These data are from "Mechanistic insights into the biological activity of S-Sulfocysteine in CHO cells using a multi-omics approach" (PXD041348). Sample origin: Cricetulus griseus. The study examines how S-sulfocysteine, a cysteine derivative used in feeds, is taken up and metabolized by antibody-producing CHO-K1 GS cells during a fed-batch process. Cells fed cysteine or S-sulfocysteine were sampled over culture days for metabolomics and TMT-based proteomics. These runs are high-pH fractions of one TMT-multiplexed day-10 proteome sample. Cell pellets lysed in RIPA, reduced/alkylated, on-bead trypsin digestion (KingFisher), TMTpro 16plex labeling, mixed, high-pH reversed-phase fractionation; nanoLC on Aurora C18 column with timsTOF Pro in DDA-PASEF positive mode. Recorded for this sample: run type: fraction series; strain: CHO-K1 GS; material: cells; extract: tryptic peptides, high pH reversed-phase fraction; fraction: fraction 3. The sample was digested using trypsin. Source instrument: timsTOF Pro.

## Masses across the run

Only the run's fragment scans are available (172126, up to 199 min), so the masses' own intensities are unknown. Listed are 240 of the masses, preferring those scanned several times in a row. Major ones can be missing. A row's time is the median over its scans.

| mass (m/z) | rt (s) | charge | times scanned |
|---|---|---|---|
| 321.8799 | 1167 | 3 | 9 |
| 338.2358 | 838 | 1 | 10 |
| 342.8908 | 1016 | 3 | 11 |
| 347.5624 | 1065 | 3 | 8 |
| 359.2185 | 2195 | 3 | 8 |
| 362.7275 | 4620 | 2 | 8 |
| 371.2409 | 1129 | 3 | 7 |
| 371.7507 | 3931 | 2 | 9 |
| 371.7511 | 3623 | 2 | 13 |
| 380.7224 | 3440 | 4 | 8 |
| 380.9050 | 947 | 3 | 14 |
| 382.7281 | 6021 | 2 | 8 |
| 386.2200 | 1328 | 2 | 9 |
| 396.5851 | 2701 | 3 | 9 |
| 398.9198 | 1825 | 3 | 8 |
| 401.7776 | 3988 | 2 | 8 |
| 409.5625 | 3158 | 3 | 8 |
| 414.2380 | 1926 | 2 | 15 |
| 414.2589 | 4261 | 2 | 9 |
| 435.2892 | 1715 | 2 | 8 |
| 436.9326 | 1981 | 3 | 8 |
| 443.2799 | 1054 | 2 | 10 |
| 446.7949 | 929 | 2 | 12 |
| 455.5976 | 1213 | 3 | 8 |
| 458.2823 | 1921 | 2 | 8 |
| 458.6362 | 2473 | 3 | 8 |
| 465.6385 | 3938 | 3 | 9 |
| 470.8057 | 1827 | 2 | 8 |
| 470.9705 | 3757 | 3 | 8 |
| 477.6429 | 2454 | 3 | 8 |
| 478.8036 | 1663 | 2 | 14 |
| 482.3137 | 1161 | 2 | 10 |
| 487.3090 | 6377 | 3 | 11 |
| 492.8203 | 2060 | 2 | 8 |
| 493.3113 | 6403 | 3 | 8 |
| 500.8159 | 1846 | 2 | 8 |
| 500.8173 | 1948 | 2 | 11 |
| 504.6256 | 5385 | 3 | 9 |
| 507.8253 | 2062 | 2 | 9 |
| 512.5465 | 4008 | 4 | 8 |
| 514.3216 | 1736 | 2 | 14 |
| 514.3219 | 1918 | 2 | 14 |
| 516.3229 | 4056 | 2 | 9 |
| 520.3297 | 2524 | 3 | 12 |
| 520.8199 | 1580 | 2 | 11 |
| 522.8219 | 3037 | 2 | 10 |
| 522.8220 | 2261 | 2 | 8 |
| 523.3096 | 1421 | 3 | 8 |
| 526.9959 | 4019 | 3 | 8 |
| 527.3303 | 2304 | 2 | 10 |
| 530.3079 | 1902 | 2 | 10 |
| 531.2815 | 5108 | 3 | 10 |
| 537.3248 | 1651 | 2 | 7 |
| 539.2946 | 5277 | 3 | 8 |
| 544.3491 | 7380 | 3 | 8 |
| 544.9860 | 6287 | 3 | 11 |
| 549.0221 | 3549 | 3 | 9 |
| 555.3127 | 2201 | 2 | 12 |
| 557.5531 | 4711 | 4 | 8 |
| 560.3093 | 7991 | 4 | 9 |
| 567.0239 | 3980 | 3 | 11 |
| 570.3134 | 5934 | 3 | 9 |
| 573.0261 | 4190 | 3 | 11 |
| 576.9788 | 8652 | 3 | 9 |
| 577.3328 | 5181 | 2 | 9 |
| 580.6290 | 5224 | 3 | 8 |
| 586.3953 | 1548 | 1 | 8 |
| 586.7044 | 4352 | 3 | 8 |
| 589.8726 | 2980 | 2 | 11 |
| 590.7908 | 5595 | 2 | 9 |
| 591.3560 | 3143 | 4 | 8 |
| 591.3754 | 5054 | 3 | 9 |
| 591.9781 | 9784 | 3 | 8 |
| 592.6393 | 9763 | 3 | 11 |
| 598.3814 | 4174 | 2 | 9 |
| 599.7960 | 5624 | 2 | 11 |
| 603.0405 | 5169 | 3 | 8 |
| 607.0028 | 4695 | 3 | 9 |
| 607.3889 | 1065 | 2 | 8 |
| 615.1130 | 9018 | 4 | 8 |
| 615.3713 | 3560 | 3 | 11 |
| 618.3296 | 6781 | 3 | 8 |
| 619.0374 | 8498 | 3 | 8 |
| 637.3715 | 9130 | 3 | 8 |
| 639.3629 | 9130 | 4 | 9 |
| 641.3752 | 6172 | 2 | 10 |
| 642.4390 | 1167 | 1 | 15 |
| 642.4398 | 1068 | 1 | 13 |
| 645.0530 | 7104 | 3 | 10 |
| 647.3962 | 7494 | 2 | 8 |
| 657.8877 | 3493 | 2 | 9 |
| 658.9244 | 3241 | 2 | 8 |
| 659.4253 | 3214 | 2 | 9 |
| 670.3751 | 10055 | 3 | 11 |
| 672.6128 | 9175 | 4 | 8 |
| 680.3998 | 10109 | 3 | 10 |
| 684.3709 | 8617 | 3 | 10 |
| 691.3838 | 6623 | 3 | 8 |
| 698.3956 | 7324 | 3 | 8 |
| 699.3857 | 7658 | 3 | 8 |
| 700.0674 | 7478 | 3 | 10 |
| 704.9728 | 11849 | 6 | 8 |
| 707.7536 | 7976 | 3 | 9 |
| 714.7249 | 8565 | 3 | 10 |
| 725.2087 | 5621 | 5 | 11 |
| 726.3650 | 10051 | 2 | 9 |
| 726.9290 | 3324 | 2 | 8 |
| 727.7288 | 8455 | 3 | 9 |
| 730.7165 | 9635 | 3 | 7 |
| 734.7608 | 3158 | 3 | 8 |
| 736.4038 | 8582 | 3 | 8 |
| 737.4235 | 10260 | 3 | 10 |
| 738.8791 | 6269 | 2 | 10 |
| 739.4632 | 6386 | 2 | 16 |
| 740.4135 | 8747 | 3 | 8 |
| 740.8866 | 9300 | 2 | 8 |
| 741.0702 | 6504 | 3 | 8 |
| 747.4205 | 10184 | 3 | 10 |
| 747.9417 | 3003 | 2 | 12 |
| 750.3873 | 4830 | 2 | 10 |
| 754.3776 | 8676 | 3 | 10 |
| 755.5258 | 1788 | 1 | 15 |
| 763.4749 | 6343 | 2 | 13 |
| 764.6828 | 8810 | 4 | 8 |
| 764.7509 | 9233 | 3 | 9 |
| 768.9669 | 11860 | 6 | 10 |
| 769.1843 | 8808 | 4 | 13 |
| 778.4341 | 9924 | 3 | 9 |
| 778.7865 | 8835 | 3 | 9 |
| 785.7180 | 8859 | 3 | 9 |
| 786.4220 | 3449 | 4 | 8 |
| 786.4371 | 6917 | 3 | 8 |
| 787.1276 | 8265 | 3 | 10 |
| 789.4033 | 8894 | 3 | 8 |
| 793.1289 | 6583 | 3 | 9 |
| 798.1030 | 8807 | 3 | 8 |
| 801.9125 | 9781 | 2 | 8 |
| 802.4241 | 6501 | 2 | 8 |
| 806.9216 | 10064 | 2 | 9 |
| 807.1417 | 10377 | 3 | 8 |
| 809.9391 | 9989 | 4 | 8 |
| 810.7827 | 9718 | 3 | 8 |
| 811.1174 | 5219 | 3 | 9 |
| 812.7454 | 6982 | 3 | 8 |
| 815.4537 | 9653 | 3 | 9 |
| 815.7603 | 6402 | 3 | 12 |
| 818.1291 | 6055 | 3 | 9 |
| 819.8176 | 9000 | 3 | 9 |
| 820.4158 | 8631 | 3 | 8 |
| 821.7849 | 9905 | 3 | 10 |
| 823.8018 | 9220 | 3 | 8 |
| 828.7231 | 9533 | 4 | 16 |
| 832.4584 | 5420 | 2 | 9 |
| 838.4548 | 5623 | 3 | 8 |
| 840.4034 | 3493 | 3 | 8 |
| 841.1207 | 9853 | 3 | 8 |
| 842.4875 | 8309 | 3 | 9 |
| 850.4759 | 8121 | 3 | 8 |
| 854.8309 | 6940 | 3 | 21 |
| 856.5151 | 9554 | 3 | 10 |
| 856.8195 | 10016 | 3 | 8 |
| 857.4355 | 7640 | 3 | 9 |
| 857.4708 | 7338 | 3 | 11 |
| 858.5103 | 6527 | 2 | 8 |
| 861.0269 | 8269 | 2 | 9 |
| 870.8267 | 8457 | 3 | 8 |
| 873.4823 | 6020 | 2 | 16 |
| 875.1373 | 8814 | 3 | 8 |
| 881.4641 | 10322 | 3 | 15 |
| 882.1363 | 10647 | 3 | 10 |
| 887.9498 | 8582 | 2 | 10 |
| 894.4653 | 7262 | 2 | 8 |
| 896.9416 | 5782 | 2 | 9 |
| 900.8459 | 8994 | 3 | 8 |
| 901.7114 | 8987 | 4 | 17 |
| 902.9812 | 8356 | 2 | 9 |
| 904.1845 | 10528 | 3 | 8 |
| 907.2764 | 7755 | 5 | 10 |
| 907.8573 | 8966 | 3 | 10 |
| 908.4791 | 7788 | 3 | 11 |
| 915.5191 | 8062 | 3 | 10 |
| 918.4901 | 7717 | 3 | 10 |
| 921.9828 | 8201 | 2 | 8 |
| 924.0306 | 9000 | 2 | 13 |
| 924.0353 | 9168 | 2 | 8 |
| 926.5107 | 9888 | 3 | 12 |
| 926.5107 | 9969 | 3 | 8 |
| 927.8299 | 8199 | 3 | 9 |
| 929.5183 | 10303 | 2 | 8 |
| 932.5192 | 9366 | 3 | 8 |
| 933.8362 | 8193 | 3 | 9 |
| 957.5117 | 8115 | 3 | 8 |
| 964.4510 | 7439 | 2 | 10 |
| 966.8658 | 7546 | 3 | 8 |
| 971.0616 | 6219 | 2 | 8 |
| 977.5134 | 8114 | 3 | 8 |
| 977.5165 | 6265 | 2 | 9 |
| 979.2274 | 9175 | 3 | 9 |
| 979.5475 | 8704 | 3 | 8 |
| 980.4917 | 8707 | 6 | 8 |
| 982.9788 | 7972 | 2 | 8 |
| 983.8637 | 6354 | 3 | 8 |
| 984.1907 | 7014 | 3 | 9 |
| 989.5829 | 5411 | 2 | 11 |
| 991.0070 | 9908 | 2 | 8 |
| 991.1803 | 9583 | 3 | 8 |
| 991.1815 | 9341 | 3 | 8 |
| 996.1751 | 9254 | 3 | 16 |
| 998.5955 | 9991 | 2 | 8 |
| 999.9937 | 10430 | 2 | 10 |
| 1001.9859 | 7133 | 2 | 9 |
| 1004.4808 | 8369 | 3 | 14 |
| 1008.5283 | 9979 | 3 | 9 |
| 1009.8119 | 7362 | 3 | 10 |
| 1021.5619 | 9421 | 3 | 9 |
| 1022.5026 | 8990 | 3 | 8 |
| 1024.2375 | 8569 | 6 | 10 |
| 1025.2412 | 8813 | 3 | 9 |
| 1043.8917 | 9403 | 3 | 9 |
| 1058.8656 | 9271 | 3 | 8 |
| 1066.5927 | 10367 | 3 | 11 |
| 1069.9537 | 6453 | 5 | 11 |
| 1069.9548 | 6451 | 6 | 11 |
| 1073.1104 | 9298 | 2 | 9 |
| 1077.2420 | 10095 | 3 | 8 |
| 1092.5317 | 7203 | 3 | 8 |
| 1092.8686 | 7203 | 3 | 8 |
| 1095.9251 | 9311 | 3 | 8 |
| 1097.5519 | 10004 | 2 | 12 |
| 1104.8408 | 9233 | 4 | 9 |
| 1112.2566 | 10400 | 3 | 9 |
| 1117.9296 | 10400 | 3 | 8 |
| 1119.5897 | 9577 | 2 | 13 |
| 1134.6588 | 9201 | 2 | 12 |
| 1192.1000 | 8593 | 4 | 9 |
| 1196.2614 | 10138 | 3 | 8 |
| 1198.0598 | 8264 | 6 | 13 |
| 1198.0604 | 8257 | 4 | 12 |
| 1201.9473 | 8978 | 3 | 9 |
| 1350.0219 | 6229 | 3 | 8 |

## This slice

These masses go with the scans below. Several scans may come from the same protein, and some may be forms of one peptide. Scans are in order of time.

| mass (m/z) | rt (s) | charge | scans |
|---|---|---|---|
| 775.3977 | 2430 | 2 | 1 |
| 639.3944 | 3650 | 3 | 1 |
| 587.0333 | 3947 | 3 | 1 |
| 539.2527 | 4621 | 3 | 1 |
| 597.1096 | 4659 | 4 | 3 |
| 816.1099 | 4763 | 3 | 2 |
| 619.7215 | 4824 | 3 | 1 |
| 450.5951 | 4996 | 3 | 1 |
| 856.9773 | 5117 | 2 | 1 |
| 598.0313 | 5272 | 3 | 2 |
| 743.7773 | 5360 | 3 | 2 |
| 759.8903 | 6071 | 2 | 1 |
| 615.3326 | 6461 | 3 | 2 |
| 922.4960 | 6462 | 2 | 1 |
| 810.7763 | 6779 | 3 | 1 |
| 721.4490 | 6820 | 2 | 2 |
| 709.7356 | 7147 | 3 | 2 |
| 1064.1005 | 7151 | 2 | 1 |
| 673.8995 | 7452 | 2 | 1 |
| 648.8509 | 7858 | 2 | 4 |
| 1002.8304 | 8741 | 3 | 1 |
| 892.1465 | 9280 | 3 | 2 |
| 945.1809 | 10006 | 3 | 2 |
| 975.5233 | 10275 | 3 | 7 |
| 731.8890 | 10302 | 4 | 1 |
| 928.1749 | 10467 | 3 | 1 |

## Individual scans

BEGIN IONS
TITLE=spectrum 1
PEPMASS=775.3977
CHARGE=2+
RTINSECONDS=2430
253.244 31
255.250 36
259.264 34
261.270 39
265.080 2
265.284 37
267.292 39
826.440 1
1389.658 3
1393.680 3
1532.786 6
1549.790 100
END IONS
Top candidate: [+304.2071]-AC[+57.0215]STC[+57.0215]NTK[+304.2071] (0.60)
Protein: LIM and senescent cell antigen-like-containing domain protein (I79_010647, G3HJ13), if the peptide is right
Fragment assignments: p (1549.790), y4 (826.440)

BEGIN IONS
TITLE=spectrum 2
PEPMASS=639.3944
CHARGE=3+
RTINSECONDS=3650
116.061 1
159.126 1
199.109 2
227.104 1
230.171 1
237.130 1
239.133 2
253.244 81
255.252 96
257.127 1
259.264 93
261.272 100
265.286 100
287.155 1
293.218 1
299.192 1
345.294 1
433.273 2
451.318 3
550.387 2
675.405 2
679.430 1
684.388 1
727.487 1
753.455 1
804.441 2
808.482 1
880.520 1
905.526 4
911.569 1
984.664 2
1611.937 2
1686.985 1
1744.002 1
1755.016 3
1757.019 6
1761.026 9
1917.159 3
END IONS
Top candidate: [+304.2071]-QIEEQTK[+304.2071]K[+304.2071] (0.90)
Protein: Moesin (Msn, A0A8C2N5H4)
Fragment assignments: y1 (451.318), b3 (675.405), b1 (433.273), b4 (804.441), y3 (984.664)

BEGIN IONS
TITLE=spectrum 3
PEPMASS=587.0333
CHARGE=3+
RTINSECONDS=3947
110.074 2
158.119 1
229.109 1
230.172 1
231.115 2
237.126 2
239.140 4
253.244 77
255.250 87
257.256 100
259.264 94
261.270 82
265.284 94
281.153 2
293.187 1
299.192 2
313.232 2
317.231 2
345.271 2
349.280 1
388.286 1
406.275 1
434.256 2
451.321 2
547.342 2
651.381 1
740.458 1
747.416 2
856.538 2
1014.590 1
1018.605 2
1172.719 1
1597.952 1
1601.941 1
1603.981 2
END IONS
Top candidate: [+304.2071]-EIAEK[+304.2071]EK[+304.2071] (0.45) / [+304.2071]-ELAEK[+304.2071]EK[+304.2071] (0.45)
Protein: Moesin (Msn, A0A8C2N5H4)
Fragment assignments, assuming the first: b1 (434.256), y1 (451.321), b4 (747.416), b2 (547.342)

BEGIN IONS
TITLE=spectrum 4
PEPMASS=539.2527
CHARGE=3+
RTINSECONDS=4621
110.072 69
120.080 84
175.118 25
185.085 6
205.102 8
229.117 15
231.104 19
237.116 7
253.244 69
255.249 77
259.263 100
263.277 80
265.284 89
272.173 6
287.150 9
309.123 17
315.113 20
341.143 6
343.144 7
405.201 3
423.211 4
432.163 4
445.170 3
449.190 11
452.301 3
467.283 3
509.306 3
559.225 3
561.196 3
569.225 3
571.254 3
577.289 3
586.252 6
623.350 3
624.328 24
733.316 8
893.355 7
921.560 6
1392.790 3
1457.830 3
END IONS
Top candidate: [+304.2071]-FGDVC[+57.0215]FHC[+57.0215]NR (0.95)
Protein: LIM and senescent cell antigen-like-containing domain protein (I79_010647, G3HJ13)
Fragment assignments: imm. F (120.080), imm. H (110.072), y1 (175.118), b3 (624.328), y3 (449.190), y5 (733.316), y4 (586.252), y3-NH3 (432.163), y4-NH3 (569.225), b2 (509.306)

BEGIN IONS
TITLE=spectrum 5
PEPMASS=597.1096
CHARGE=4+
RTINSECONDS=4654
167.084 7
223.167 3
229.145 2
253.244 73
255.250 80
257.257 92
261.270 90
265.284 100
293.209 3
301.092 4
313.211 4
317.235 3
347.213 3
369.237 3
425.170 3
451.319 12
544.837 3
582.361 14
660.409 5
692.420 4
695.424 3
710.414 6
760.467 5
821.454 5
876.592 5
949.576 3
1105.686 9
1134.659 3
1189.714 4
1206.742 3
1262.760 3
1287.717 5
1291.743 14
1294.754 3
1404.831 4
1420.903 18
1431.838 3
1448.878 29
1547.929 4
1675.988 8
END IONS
Top candidate: [+304.2071]-RK[+304.2071]PDTIEVQQMK[+304.2071] (0.99)
Protein: Moesin (Msn, A0A8C2N5H4)
Fragment assignments: b7 (1448.878), y2 (582.361), y1 (451.319), b4 (1105.686), b9 (1675.988), y3 (710.414), b6(2+) (660.409), y4-NH3 (821.454), b2-NH3 (876.592), b5-NH3 (1189.714), b8 (1547.929), b5 (1206.742), b4(3+) (369.237), b7-NH3 (1431.838), b4-NH3(2+) (544.837)

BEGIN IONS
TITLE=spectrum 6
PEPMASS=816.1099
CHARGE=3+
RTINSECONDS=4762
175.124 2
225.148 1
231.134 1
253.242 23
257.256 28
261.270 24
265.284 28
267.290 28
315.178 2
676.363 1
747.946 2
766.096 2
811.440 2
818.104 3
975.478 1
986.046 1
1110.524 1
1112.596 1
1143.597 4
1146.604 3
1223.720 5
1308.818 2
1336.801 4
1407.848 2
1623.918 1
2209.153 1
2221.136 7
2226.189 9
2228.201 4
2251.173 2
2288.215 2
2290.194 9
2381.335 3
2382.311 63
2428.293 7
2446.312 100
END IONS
Top candidate: [+304.2071]-K[+304.2071]TQEQLASEM[+15.9949]AELTSR (0.90)
Protein: Moesin (Msn, A0A8C2N5H4)
Fragment assignments: p (2446.312), b5 (1223.720), b6 (1336.801), a6 (1308.818), b7 (1407.848), b8(2+) (747.946), b9 (1623.918), y10 (1110.524), y6 (676.363), y9-CH4SO (975.478)

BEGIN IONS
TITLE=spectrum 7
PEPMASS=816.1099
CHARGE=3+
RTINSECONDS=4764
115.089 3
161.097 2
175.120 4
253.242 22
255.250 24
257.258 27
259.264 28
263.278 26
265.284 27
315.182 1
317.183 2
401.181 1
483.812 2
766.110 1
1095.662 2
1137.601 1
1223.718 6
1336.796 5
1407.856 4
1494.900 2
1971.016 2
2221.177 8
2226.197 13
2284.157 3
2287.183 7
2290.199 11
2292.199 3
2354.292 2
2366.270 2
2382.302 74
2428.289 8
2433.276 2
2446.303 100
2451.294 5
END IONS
The same precursor as scan 6 and at about the same time. The peaks in common include that scan's b5, b6 and b7.
Top candidate: [+304.2071]-K[+304.2071]TQEQLASEM[+15.9949]AELTSR (0.90)
Protein: Moesin (Msn, A0A8C2N5H4)
Fragment assignments: p (2446.303), b5 (1223.718), b6 (1336.796), y1 (175.120), b7 (1407.856), b4 (1095.662), b12 (1971.016), b8 (1494.900), b3(2+) (483.812)

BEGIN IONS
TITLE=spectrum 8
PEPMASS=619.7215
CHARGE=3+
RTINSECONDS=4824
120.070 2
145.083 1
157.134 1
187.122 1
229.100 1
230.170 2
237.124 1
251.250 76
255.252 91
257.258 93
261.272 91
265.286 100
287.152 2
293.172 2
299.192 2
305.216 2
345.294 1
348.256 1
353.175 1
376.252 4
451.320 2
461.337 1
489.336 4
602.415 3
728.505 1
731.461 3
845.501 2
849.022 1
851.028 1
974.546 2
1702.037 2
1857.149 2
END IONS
Top candidate: [+304.2071]-ALLENEK[+304.2071]K[+304.2071] (0.90)
Protein: Moesin (Msn, A0A8C2N5H4)
Fragment assignments: b1 (376.252), b2 (489.336), b4 (731.461), b3 (602.415), whole tag (305.216), b6 (974.546), b5 (845.501), y1 (451.320), p (1857.149), a1 (348.256), a2 (461.337)

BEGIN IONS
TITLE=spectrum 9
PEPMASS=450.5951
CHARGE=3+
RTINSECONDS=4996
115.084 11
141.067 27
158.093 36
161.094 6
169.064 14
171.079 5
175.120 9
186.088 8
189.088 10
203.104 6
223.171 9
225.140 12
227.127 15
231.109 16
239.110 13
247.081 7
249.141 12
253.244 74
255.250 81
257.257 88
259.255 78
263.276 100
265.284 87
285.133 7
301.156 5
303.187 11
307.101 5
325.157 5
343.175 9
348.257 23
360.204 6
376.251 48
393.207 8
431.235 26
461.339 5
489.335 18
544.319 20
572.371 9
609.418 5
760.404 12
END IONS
Top candidate: [+304.2071]-ALTSELANAR (0.99)
Protein: Moesin (Msn, A0A8C2N5H4)
Fragment assignments: b1 (376.251), y1-NH3 (158.093), y4 (431.235), a1 (348.257), y5 (544.319), b2 (489.335), y1 (175.120), b3-H2O (572.371), y3-NH3 (343.175), a2 (461.339)

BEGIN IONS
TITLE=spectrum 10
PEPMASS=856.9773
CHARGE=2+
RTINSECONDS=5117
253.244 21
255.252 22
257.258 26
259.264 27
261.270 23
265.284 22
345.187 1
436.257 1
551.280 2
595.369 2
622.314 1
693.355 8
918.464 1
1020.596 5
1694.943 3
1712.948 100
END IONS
Top candidate: [+304.2071]-MDAAPQSLSGK[+304.2071] (0.90)
Protein: Transcription initiation factor IIF subunit alpha (Gtf2f1, A0A8C2LLC1)
Fragment assignments: p (1712.948), b4 (693.355), y7 (1020.596), b2 (551.280), y3 (595.369), b1 (436.257), b6 (918.464), b3 (622.314)

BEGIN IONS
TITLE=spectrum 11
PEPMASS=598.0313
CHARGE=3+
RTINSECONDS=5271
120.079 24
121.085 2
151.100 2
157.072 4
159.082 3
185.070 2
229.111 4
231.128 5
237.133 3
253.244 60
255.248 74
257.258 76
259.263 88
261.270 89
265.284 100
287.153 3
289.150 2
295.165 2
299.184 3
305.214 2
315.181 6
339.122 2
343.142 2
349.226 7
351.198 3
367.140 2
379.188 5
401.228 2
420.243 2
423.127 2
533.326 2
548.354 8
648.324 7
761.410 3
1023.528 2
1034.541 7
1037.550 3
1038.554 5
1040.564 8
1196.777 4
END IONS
Top candidate: [+304.2071]-DLFNDK[+304.2071]K[+304.2071] (0.70)
Protein: UDP-glucuronosyltransferase (LOC100755423, G3IET7), if the peptide is right
Fragment assignments: imm. F (120.079), b2 (533.326), b1 (420.243), whole tag (305.214)

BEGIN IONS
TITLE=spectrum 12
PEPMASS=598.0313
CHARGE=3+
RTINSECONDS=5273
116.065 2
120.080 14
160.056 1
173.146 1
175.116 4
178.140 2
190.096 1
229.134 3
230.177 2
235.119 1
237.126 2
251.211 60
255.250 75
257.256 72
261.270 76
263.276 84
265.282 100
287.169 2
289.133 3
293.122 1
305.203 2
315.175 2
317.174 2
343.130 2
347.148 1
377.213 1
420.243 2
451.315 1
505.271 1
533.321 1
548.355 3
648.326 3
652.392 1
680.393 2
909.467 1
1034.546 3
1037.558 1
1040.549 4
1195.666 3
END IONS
Top candidate: [+304.2071]-DLFNDK[+304.2071]K[+304.2071] (0.90)
Protein: UDP-glucuronosyltransferase (LOC100755423, G3IET7)
Fragment assignments: imm. F (120.080), b1 (420.243), b3 (680.393), y1 (451.315), b2 (533.321), a3 (652.392), b5 (909.467)

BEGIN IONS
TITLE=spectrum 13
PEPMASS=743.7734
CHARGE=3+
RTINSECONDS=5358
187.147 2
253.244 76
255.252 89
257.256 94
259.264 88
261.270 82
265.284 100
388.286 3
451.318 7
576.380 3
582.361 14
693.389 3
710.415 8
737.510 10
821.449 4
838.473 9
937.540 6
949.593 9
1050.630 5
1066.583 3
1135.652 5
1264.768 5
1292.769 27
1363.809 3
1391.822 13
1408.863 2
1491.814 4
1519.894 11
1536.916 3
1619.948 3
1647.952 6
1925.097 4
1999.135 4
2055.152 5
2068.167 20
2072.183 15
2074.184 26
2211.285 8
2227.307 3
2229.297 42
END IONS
Compared with scan 5, the neutral mass is about 156.11 Da lighter. The peaks in common include that scan's y1, y2 and y3. Shifted by that mass: that scan's b4 to 949.593 (b3 here), b5 to 1050.630 (b4 here), b7 to 1292.769 (b6 here), b8 to 1391.822 (b7 here), b9 to 1519.894 (b8 here).
Top candidate: [+304.2071]-K[+304.2071]PDTIEVQQMK[+304.2071] (0.99)
Protein: Moesin (Msn, A0A8C2N5H4)
Fragment assignments: p (2229.297), b6 (1292.769), y2 (582.361), b7 (1391.822), b8 (1519.894), b1 (737.510), y4 (838.473), b3 (949.593), y3 (710.415), y1 (451.318), b9 (1647.952), y5 (937.540), b4 (1050.630), a6 (1264.768), y4-NH3 (821.449), y6 (1066.583), y3-NH3 (693.389), a9 (1619.948)

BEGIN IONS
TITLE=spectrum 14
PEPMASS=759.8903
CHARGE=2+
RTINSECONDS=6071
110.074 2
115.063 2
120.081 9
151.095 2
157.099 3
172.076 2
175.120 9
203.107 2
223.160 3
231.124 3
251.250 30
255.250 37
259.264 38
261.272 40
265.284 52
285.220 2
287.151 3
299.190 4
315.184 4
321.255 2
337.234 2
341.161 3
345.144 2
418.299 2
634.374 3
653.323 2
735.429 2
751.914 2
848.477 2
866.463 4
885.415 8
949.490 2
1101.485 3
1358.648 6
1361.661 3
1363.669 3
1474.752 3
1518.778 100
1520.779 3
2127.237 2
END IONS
Top candidate: [+304.2071]-LTDTMTFTER (0.90)
Protein: UDP-glucuronosyltransferase (LOC100755423, G3IET7)
Fragment assignments: p (1518.778), y1 (175.120), imm. F (120.081), y7 (885.415), b5 (866.463), b3 (634.374), y9 (1101.485), b1 (418.299), b4 (735.429), b6-H2O (949.490), y5 (653.323)

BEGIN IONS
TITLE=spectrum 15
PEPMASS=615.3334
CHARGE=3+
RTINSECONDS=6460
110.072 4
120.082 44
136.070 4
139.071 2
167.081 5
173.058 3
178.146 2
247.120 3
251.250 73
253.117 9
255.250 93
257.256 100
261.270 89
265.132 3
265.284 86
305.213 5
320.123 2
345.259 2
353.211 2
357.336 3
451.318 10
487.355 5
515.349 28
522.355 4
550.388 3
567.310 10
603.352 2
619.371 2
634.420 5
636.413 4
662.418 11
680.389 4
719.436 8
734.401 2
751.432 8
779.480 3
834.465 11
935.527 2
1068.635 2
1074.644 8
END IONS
Top candidate: [+304.2071]-PLFGDQMDNAK[+304.2071] (0.98)
Protein: UDP-glucuronosyltransferase (LOC100755423, G3IET7)
Fragment assignments: imm. F (120.082), b2 (515.349), b5 (834.465), b3 (662.418), y1 (451.318), b4 (719.436), whole tag (305.213), a3 (634.420), a2 (487.355), y2 (522.355), y4-NH3 (734.401), y3-NH3 (619.371), internal-FGD (320.123)

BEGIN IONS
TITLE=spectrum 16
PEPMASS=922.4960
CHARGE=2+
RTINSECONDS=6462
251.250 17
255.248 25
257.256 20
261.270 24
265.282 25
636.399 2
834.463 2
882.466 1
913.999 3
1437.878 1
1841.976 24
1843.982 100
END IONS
Top candidate: [+304.2071]-PLFGDQMDNAK[+304.2071] (0.90)
Protein: UDP-glucuronosyltransferase (LOC100755423, G3IET7)
Fragment assignments: p (1843.982), p-NH3(2+) (913.999), b5 (834.463), y3 (636.399), y5 (882.466)

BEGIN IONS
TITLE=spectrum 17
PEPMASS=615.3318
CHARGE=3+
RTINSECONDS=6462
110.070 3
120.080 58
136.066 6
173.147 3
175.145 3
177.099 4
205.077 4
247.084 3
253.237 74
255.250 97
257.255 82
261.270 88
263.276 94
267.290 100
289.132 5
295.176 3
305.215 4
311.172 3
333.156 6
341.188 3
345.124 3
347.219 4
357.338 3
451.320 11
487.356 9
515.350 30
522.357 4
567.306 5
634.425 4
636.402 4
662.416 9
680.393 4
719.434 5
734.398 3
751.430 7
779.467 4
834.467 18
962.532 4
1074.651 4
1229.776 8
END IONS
The same precursor as scan 15 and at about the same time. The peaks in common include that scan's b2, b3, b4, b5, y1 and y2.
Top candidate: [+304.2071]-PLFGDQMDNAK[+304.2071] (0.99)
Protein: UDP-glucuronosyltransferase (LOC100755423, G3IET7)
Fragment assignments: imm. F (120.080), b2 (515.350), b5 (834.467), y1 (451.320), a2 (487.356), b3 (662.416), y4 (751.430), b4 (719.434), y3 (636.402), y2 (522.357), b6 (962.532), a3 (634.425), whole tag (305.215), y4-NH3 (734.398)

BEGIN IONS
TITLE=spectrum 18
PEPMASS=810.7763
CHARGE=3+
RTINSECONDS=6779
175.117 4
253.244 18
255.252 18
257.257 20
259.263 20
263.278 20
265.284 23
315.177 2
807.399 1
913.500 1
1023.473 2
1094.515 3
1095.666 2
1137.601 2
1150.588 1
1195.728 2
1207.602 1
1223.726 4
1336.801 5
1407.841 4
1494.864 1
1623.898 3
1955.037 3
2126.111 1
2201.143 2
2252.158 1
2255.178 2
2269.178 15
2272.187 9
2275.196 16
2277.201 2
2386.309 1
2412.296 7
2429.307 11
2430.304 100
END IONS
Against scan 6, this peptide measures about 16.00 Da lighter. The peaks in common include scan 6's b5, b6, b7 and b9. Moved by the same mass: that scan's y10 to 1094.515.
Top candidate: [+304.2071]-K[+304.2071]TQEQLASEMAELTSR (0.90)
Protein: Moesin (Msn, A0A8C2N5H4)
Fragment assignments: p (2430.304), b6 (1336.801), b5 (1223.726), y1 (175.117), b7 (1407.841), y10 (1094.515), b12 (1955.037), b9 (1623.898), y9 (1023.473), b4 (1095.666), a5 (1195.728), b8 (1494.864), y7 (807.399), y11 (1207.602), b11(2+) (913.500)

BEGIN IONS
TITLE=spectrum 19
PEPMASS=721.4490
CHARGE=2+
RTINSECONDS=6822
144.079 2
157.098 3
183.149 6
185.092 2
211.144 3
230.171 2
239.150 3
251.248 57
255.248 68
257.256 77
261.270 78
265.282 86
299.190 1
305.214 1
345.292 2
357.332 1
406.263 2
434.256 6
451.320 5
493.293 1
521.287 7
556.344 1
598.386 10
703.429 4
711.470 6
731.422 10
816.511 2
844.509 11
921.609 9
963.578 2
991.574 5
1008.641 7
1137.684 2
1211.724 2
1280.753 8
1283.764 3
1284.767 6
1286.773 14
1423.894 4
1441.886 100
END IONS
Top candidate: [+304.2071]-ESPLLFK[+304.2071] (0.90)
Protein: Moesin (Msn, A0A8C2N5H4)
Fragment assignments: p (1441.886), b5 (844.509), b4 (731.422), y2 (598.386), y5 (921.609), b2 (521.287), y6 (1008.641), b1 (434.256), y3 (711.470), b6 (991.574), y1 (451.320), a4 (703.429), a5 (816.511), a6 (963.578), a1 (406.263), whole tag (305.214), a2 (493.293)

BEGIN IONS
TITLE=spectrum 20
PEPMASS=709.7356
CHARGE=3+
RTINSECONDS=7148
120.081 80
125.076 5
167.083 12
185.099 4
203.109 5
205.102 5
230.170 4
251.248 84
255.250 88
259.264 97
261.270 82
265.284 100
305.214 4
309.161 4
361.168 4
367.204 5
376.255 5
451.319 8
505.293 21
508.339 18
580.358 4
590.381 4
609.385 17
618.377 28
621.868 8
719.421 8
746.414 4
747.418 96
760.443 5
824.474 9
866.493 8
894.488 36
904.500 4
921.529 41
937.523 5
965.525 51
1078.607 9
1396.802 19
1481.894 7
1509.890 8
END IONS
Top candidate: [+304.2071]-AELEFAIQPNTTGK[+304.2071] (0.99)
Protein: Moesin (Msn, A0A8C2N5H4)
Fragment assignments: b4 (747.418), imm. F (120.081), b6 (965.525), y6 (921.529), b5 (894.488), b3 (618.377), b2 (505.293), y2 (508.339), y3 (609.385), b7 (1078.607), y5 (824.474), a5 (866.493), a4 (719.421), y1 (451.319), a6 (937.523), b1 (376.255), y11-H2O(2+) (746.414), a3 (590.381), whole tag (305.214), y6-NH3 (904.500)

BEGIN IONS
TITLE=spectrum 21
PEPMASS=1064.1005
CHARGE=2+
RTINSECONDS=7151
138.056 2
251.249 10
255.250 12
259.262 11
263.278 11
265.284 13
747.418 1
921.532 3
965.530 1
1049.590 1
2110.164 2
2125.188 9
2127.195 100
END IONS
The same neutral mass as scan 20, in a different charge state and at about the same time. Shared peaks include that scan's b4, b6 and y6.
Top candidate: [+304.2071]-AELEFAIQPNTTGK[+304.2071] (0.90)
Protein: Moesin (Msn, A0A8C2N5H4)
Fragment assignments: p (2127.195), y6 (921.532), b6 (965.530), y7 (1049.590), b4 (747.418)

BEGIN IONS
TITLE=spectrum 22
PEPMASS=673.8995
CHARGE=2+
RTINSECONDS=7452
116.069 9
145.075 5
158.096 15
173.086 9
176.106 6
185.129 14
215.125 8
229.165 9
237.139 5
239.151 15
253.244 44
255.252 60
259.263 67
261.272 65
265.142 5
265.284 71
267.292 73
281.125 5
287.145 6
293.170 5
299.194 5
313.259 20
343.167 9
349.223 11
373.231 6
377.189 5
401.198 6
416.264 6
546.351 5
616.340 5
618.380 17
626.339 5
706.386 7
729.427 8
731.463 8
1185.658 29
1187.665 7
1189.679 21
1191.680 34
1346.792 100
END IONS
Top candidate: [+304.2071]-ALEIAEALGR (0.90)
Protein: UDP-glucuronosyltransferase (LOC100755423, G3IET7)
Fragment assignments: p (1346.792), b3 (618.380), y7 (729.427), b4 (731.463), y4 (416.264), y6 (616.340)

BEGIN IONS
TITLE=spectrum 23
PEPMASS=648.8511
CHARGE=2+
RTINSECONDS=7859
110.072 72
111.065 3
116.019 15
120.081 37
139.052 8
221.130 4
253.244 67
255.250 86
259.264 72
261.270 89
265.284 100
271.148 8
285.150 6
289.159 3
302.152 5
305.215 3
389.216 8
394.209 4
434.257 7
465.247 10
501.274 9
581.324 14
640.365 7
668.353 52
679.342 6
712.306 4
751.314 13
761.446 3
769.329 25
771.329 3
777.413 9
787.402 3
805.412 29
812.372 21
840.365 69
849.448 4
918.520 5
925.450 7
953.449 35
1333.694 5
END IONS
Top candidate: unassigned

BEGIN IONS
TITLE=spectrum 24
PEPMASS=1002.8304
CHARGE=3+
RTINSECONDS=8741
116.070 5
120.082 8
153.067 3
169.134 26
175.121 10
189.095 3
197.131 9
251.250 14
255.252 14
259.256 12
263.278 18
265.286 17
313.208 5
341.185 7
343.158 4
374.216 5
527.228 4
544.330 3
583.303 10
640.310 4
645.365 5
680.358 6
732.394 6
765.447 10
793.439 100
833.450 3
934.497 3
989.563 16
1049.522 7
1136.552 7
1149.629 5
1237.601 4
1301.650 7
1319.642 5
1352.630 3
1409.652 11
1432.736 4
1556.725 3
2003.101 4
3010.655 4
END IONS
Top candidate: [+304.2071]-YDPIPVC[+57.0215]TSLFGDTSDTTSTGLAQR (0.99)
Protein: Proteasome (prosome, macropain) assembly chaperone 4 (Psmg4, G3GZ09)
Fragment assignments: b4 (793.439), b6 (989.563), y14 (1409.652), a4 (765.447), y1 (175.121), b2 (583.303), imm. F (120.082), y11 (1136.552), y10 (1049.522), b3 (680.358), y7 (732.394), b9-H2O (1319.642), y3 (374.216), y6 (645.365), y12 (1237.601), b10-H2O (1432.736), y15 (1556.725), y5 (544.330), y9 (934.497), y13 (1352.630), y8 (833.450)

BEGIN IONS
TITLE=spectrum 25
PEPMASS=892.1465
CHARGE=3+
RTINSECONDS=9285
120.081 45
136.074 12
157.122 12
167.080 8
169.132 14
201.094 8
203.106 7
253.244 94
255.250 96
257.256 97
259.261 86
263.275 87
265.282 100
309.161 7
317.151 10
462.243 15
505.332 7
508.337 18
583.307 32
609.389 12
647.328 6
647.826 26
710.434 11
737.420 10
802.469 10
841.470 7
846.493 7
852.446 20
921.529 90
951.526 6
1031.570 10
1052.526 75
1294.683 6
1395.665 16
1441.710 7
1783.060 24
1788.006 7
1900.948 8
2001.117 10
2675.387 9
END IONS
Relative to scan 20, this peptide measures about 547.23 Da heavier. Shared peaks include that scan's y2, y3 and y6. Shifted by that mass: that scan's b2 to 1052.526 (b7 here), b5 to 1441.710 (b10 here).
Top candidate: [+304.2071]-VTTMDAELEFAIQPNTTGK[+304.2071] (0.99)
Protein: Moesin (Msn, A0A8C2N5H4)
Fragment assignments: y6 (921.529), b7 (1052.526), imm. F (120.081), b5 (852.446), y2 (508.337), y3 (609.389), y4 (710.434), y7-H2O (1031.570), b4 (737.420), b10 (1441.710), b2 (505.332)

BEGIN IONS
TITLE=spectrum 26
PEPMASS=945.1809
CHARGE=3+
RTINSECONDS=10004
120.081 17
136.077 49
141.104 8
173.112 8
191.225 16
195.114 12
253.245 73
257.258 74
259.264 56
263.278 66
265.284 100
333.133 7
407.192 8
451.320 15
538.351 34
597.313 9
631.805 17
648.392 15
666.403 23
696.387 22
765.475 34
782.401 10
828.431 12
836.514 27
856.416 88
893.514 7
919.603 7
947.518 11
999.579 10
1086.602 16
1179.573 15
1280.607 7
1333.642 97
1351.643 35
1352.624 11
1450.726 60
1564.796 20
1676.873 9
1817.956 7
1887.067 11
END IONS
Top candidate: [+304.2071]-DIYC[+57.0215]PPETAVLLASYAVQSK[+304.2071] (0.99)
Protein: Moesin (Msn, A0A8C2N5H4)
Fragment assignments: b9-H2O (1333.642), b4 (856.416), b10 (1450.726), imm. Y (136.077), b9 (1351.643), y4 (765.475), y2 (538.351), y5 (836.514), y3 (666.403), b3 (696.387), y7 (1086.602), y3-H2O (648.392), y1 (451.320), b7 (1179.573), internal-PP (195.114), y6 (999.579), b12 (1676.873), b8 (1280.607)

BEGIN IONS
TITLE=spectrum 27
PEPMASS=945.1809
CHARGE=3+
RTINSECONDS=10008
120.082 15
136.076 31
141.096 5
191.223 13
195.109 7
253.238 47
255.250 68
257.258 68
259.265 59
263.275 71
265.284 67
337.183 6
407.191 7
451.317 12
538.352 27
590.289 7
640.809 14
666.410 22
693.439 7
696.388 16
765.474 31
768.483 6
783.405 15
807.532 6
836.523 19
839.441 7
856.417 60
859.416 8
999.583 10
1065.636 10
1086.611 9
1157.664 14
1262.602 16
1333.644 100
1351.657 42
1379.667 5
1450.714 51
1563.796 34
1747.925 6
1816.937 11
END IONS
Same precursor as scan 26 and at about the same time. The peaks in common include that scan's b10, y1, y2, y3, y4, y5, y6 and y7.
Top candidate: [+304.2071]-DIYC[+57.0215]PPETAVLLASYAVQSK[+304.2071] (0.99)
Protein: Moesin (Msn, A0A8C2N5H4)
Fragment assignments: b9-H2O (1333.644), b4 (856.417), b10 (1450.714), b9 (1351.657), b11 (1563.796), imm. Y (136.076), y4 (765.474), y2 (538.352), y3 (666.410), y5 (836.523), b8-H2O (1262.602), b3 (696.388), y8 (1157.664), y1 (451.317), b14-H2O (1816.937), y6 (999.583), y7 (1086.611), b13 (1747.925)

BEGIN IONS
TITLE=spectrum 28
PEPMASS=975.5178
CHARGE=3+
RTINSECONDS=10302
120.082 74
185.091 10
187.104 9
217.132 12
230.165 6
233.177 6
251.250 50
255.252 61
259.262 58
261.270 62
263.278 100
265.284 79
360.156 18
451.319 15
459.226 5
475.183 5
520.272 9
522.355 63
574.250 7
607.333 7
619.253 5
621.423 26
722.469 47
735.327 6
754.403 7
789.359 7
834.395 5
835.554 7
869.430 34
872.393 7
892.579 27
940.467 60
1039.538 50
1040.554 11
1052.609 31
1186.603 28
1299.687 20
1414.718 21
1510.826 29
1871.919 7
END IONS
Top candidate: [+304.2071]-QSSFDAVFLDPFDVC[+57.0215]GLTVAK[+304.2071] (0.99)
Protein: UDP-glucuronosyltransferase (LOC100755423, G3IET7)
Fragment assignments: imm. F (120.082), y2 (522.355), b6 (940.467), b7 (1039.538), y4 (722.469), b5 (869.430), y7 (1052.609), y11 (1510.826), b8 (1186.603), y6 (892.579), y3 (621.423), b10 (1414.718), b9 (1299.687), internal-DPF (360.156), y1 (451.319), y5 (835.554), b4 (754.403), b3 (607.333), internal-DPFD (475.183), internal-PFDV (459.226), internal-PFDVC[+57.0215] (619.253)

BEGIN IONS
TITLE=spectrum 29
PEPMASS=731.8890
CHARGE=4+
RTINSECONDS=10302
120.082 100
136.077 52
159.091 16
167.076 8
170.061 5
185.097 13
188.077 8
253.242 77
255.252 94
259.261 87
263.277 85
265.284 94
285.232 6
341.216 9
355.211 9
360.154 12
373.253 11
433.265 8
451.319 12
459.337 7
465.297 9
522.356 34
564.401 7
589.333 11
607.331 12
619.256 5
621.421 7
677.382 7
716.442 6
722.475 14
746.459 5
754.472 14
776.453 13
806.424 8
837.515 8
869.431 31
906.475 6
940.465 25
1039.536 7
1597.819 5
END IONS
Same neutral mass as scan 28, at another charge and at about the same time. Shared peaks include that scan's b3, b5, b6, b7, y1, y2, y3 and y4.
Top candidate: [+304.2071]-QSSFDAVFLDPFDVC[+57.0215]GLTVAK[+304.2071] (0.90)
Protein: UDP-glucuronosyltransferase (LOC100755423, G3IET7)
Fragment assignments: imm. F (120.082), y2 (522.356), b5 (869.431), b6 (940.465), y4 (722.475), y1 (451.319), internal-DPF (360.154), b3 (607.331), b3-H2O (589.333), b1 (433.265), b7 (1039.536), y3 (621.421), internal-PFDVC[+57.0215] (619.256)

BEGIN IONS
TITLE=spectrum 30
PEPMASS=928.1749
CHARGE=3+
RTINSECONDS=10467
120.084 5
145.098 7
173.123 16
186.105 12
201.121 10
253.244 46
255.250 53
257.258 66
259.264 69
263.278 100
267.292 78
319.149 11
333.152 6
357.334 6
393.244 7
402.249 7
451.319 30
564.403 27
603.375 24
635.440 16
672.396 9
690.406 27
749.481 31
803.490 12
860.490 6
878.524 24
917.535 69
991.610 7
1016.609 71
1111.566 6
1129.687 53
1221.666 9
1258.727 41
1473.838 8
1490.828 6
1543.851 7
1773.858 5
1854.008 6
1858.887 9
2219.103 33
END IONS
Top candidate: [+304.2071]-GAGISLNVLEMTADDLENALK[+304.2071] (0.99)
Protein: UDP-glucuronosyltransferase (LOC100755423, G3IET7)
Fragment assignments: b8 (1016.609), b7 (917.535), b9 (1129.687), b10 (1258.727), b19 (2219.103), y4 (749.481), y1 (451.319), y2 (564.403), b5 (690.406), b4 (603.375), y5 (878.524), y3 (635.440), b6 (803.490), internal-IS (201.121), y8 (1221.666), b5-H2O (672.396), b13-H2O (1543.851), y6 (991.610), b12 (1490.828)

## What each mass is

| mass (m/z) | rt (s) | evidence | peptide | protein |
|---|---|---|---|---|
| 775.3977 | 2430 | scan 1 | [+304.2071]-AC[+57.0215]STC[+57.0215]NTK[+304.2071] (uncertain) | LIM and senescent cell antigen-like-containing domain protein (G3HJ13), if the peptide is right |
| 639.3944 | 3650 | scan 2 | [+304.2071]-QIEEQTK[+304.2071]K[+304.2071] | Msn |
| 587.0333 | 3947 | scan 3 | [+304.2071]-EIAEK[+304.2071]EK[+304.2071] (I or L uncertain) | Msn |
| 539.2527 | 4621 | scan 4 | [+304.2071]-FGDVC[+57.0215]FHC[+57.0215]NR | LIM and senescent cell antigen-like-containing domain protein (G3HJ13) |
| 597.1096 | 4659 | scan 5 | [+304.2071]-RK[+304.2071]PDTIEVQQMK[+304.2071] | Msn |
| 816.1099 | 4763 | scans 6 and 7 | [+304.2071]-K[+304.2071]TQEQLASEM[+15.9949]AELTSR | Msn |
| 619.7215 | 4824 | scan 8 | [+304.2071]-ALLENEK[+304.2071]K[+304.2071] | Msn |
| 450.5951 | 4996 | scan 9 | [+304.2071]-ALTSELANAR | Msn |
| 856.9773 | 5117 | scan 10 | [+304.2071]-MDAAPQSLSGK[+304.2071] | Gtf2f1 |
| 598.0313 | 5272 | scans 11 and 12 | [+304.2071]-DLFNDK[+304.2071]K[+304.2071] | UDP-glucuronosyltransferase (G3IET7) |
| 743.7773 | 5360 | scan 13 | [+304.2071]-K[+304.2071]PDTIEVQQMK[+304.2071] | Msn |
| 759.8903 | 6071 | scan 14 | [+304.2071]-LTDTMTFTER | UDP-glucuronosyltransferase (G3IET7) |
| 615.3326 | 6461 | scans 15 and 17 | [+304.2071]-PLFGDQMDNAK[+304.2071] | UDP-glucuronosyltransferase (G3IET7) |
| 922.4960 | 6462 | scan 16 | [+304.2071]-PLFGDQMDNAK[+304.2071] | UDP-glucuronosyltransferase (G3IET7) |
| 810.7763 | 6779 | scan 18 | [+304.2071]-K[+304.2071]TQEQLASEMAELTSR | Msn |
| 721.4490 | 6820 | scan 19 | [+304.2071]-ESPLLFK[+304.2071] | Msn |
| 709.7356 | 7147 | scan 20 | [+304.2071]-AELEFAIQPNTTGK[+304.2071] | Msn |
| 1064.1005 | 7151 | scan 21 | [+304.2071]-AELEFAIQPNTTGK[+304.2071] | Msn |
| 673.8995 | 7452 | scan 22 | [+304.2071]-ALEIAEALGR | UDP-glucuronosyltransferase (G3IET7) |
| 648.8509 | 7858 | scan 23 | unknown | - |
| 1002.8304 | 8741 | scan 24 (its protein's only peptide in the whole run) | [+304.2071]-YDPIPVC[+57.0215]TSLFGDTSDTTSTGLAQR | Psmg4 (rests on one peptide) |
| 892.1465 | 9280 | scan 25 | [+304.2071]-VTTMDAELEFAIQPNTTGK[+304.2071] | Msn |
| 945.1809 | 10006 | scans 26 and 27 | [+304.2071]-DIYC[+57.0215]PPETAVLLASYAVQSK[+304.2071] | Msn |
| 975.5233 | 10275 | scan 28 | [+304.2071]-QSSFDAVFLDPFDVC[+57.0215]GLTVAK[+304.2071] | UDP-glucuronosyltransferase (G3IET7) |
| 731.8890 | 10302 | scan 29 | [+304.2071]-QSSFDAVFLDPFDVC[+57.0215]GLTVAK[+304.2071] | UDP-glucuronosyltransferase (G3IET7) |
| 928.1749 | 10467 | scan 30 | [+304.2071]-GAGISLNVLEMTADDLENALK[+304.2071] | UDP-glucuronosyltransferase (G3IET7) |

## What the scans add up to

- Scans 2, 3, 5, 6, 7, 8, 9, 13, 18, 19, 20, 21, 25, 26 and 27: 11 peptides of Moesin (Msn, A0A8C2N5H4). These scans cover residues 9-27, 73-79, 114-133, 295-306, 321-328, 331-337, 353-360, 412-427 and 524-533 of its 577 residues.
- Scans 12, 14, 15, 16, 17, 22, 28, 29 and 30: 6 peptides of UDP-glucuronosyltransferase (LOC100755423, G3IET7). These scans cover residues 131-137, 144-164, 202-211, 321-330, 394-404 and 410-430 of its 535 residues. Scan 11 may belong here too.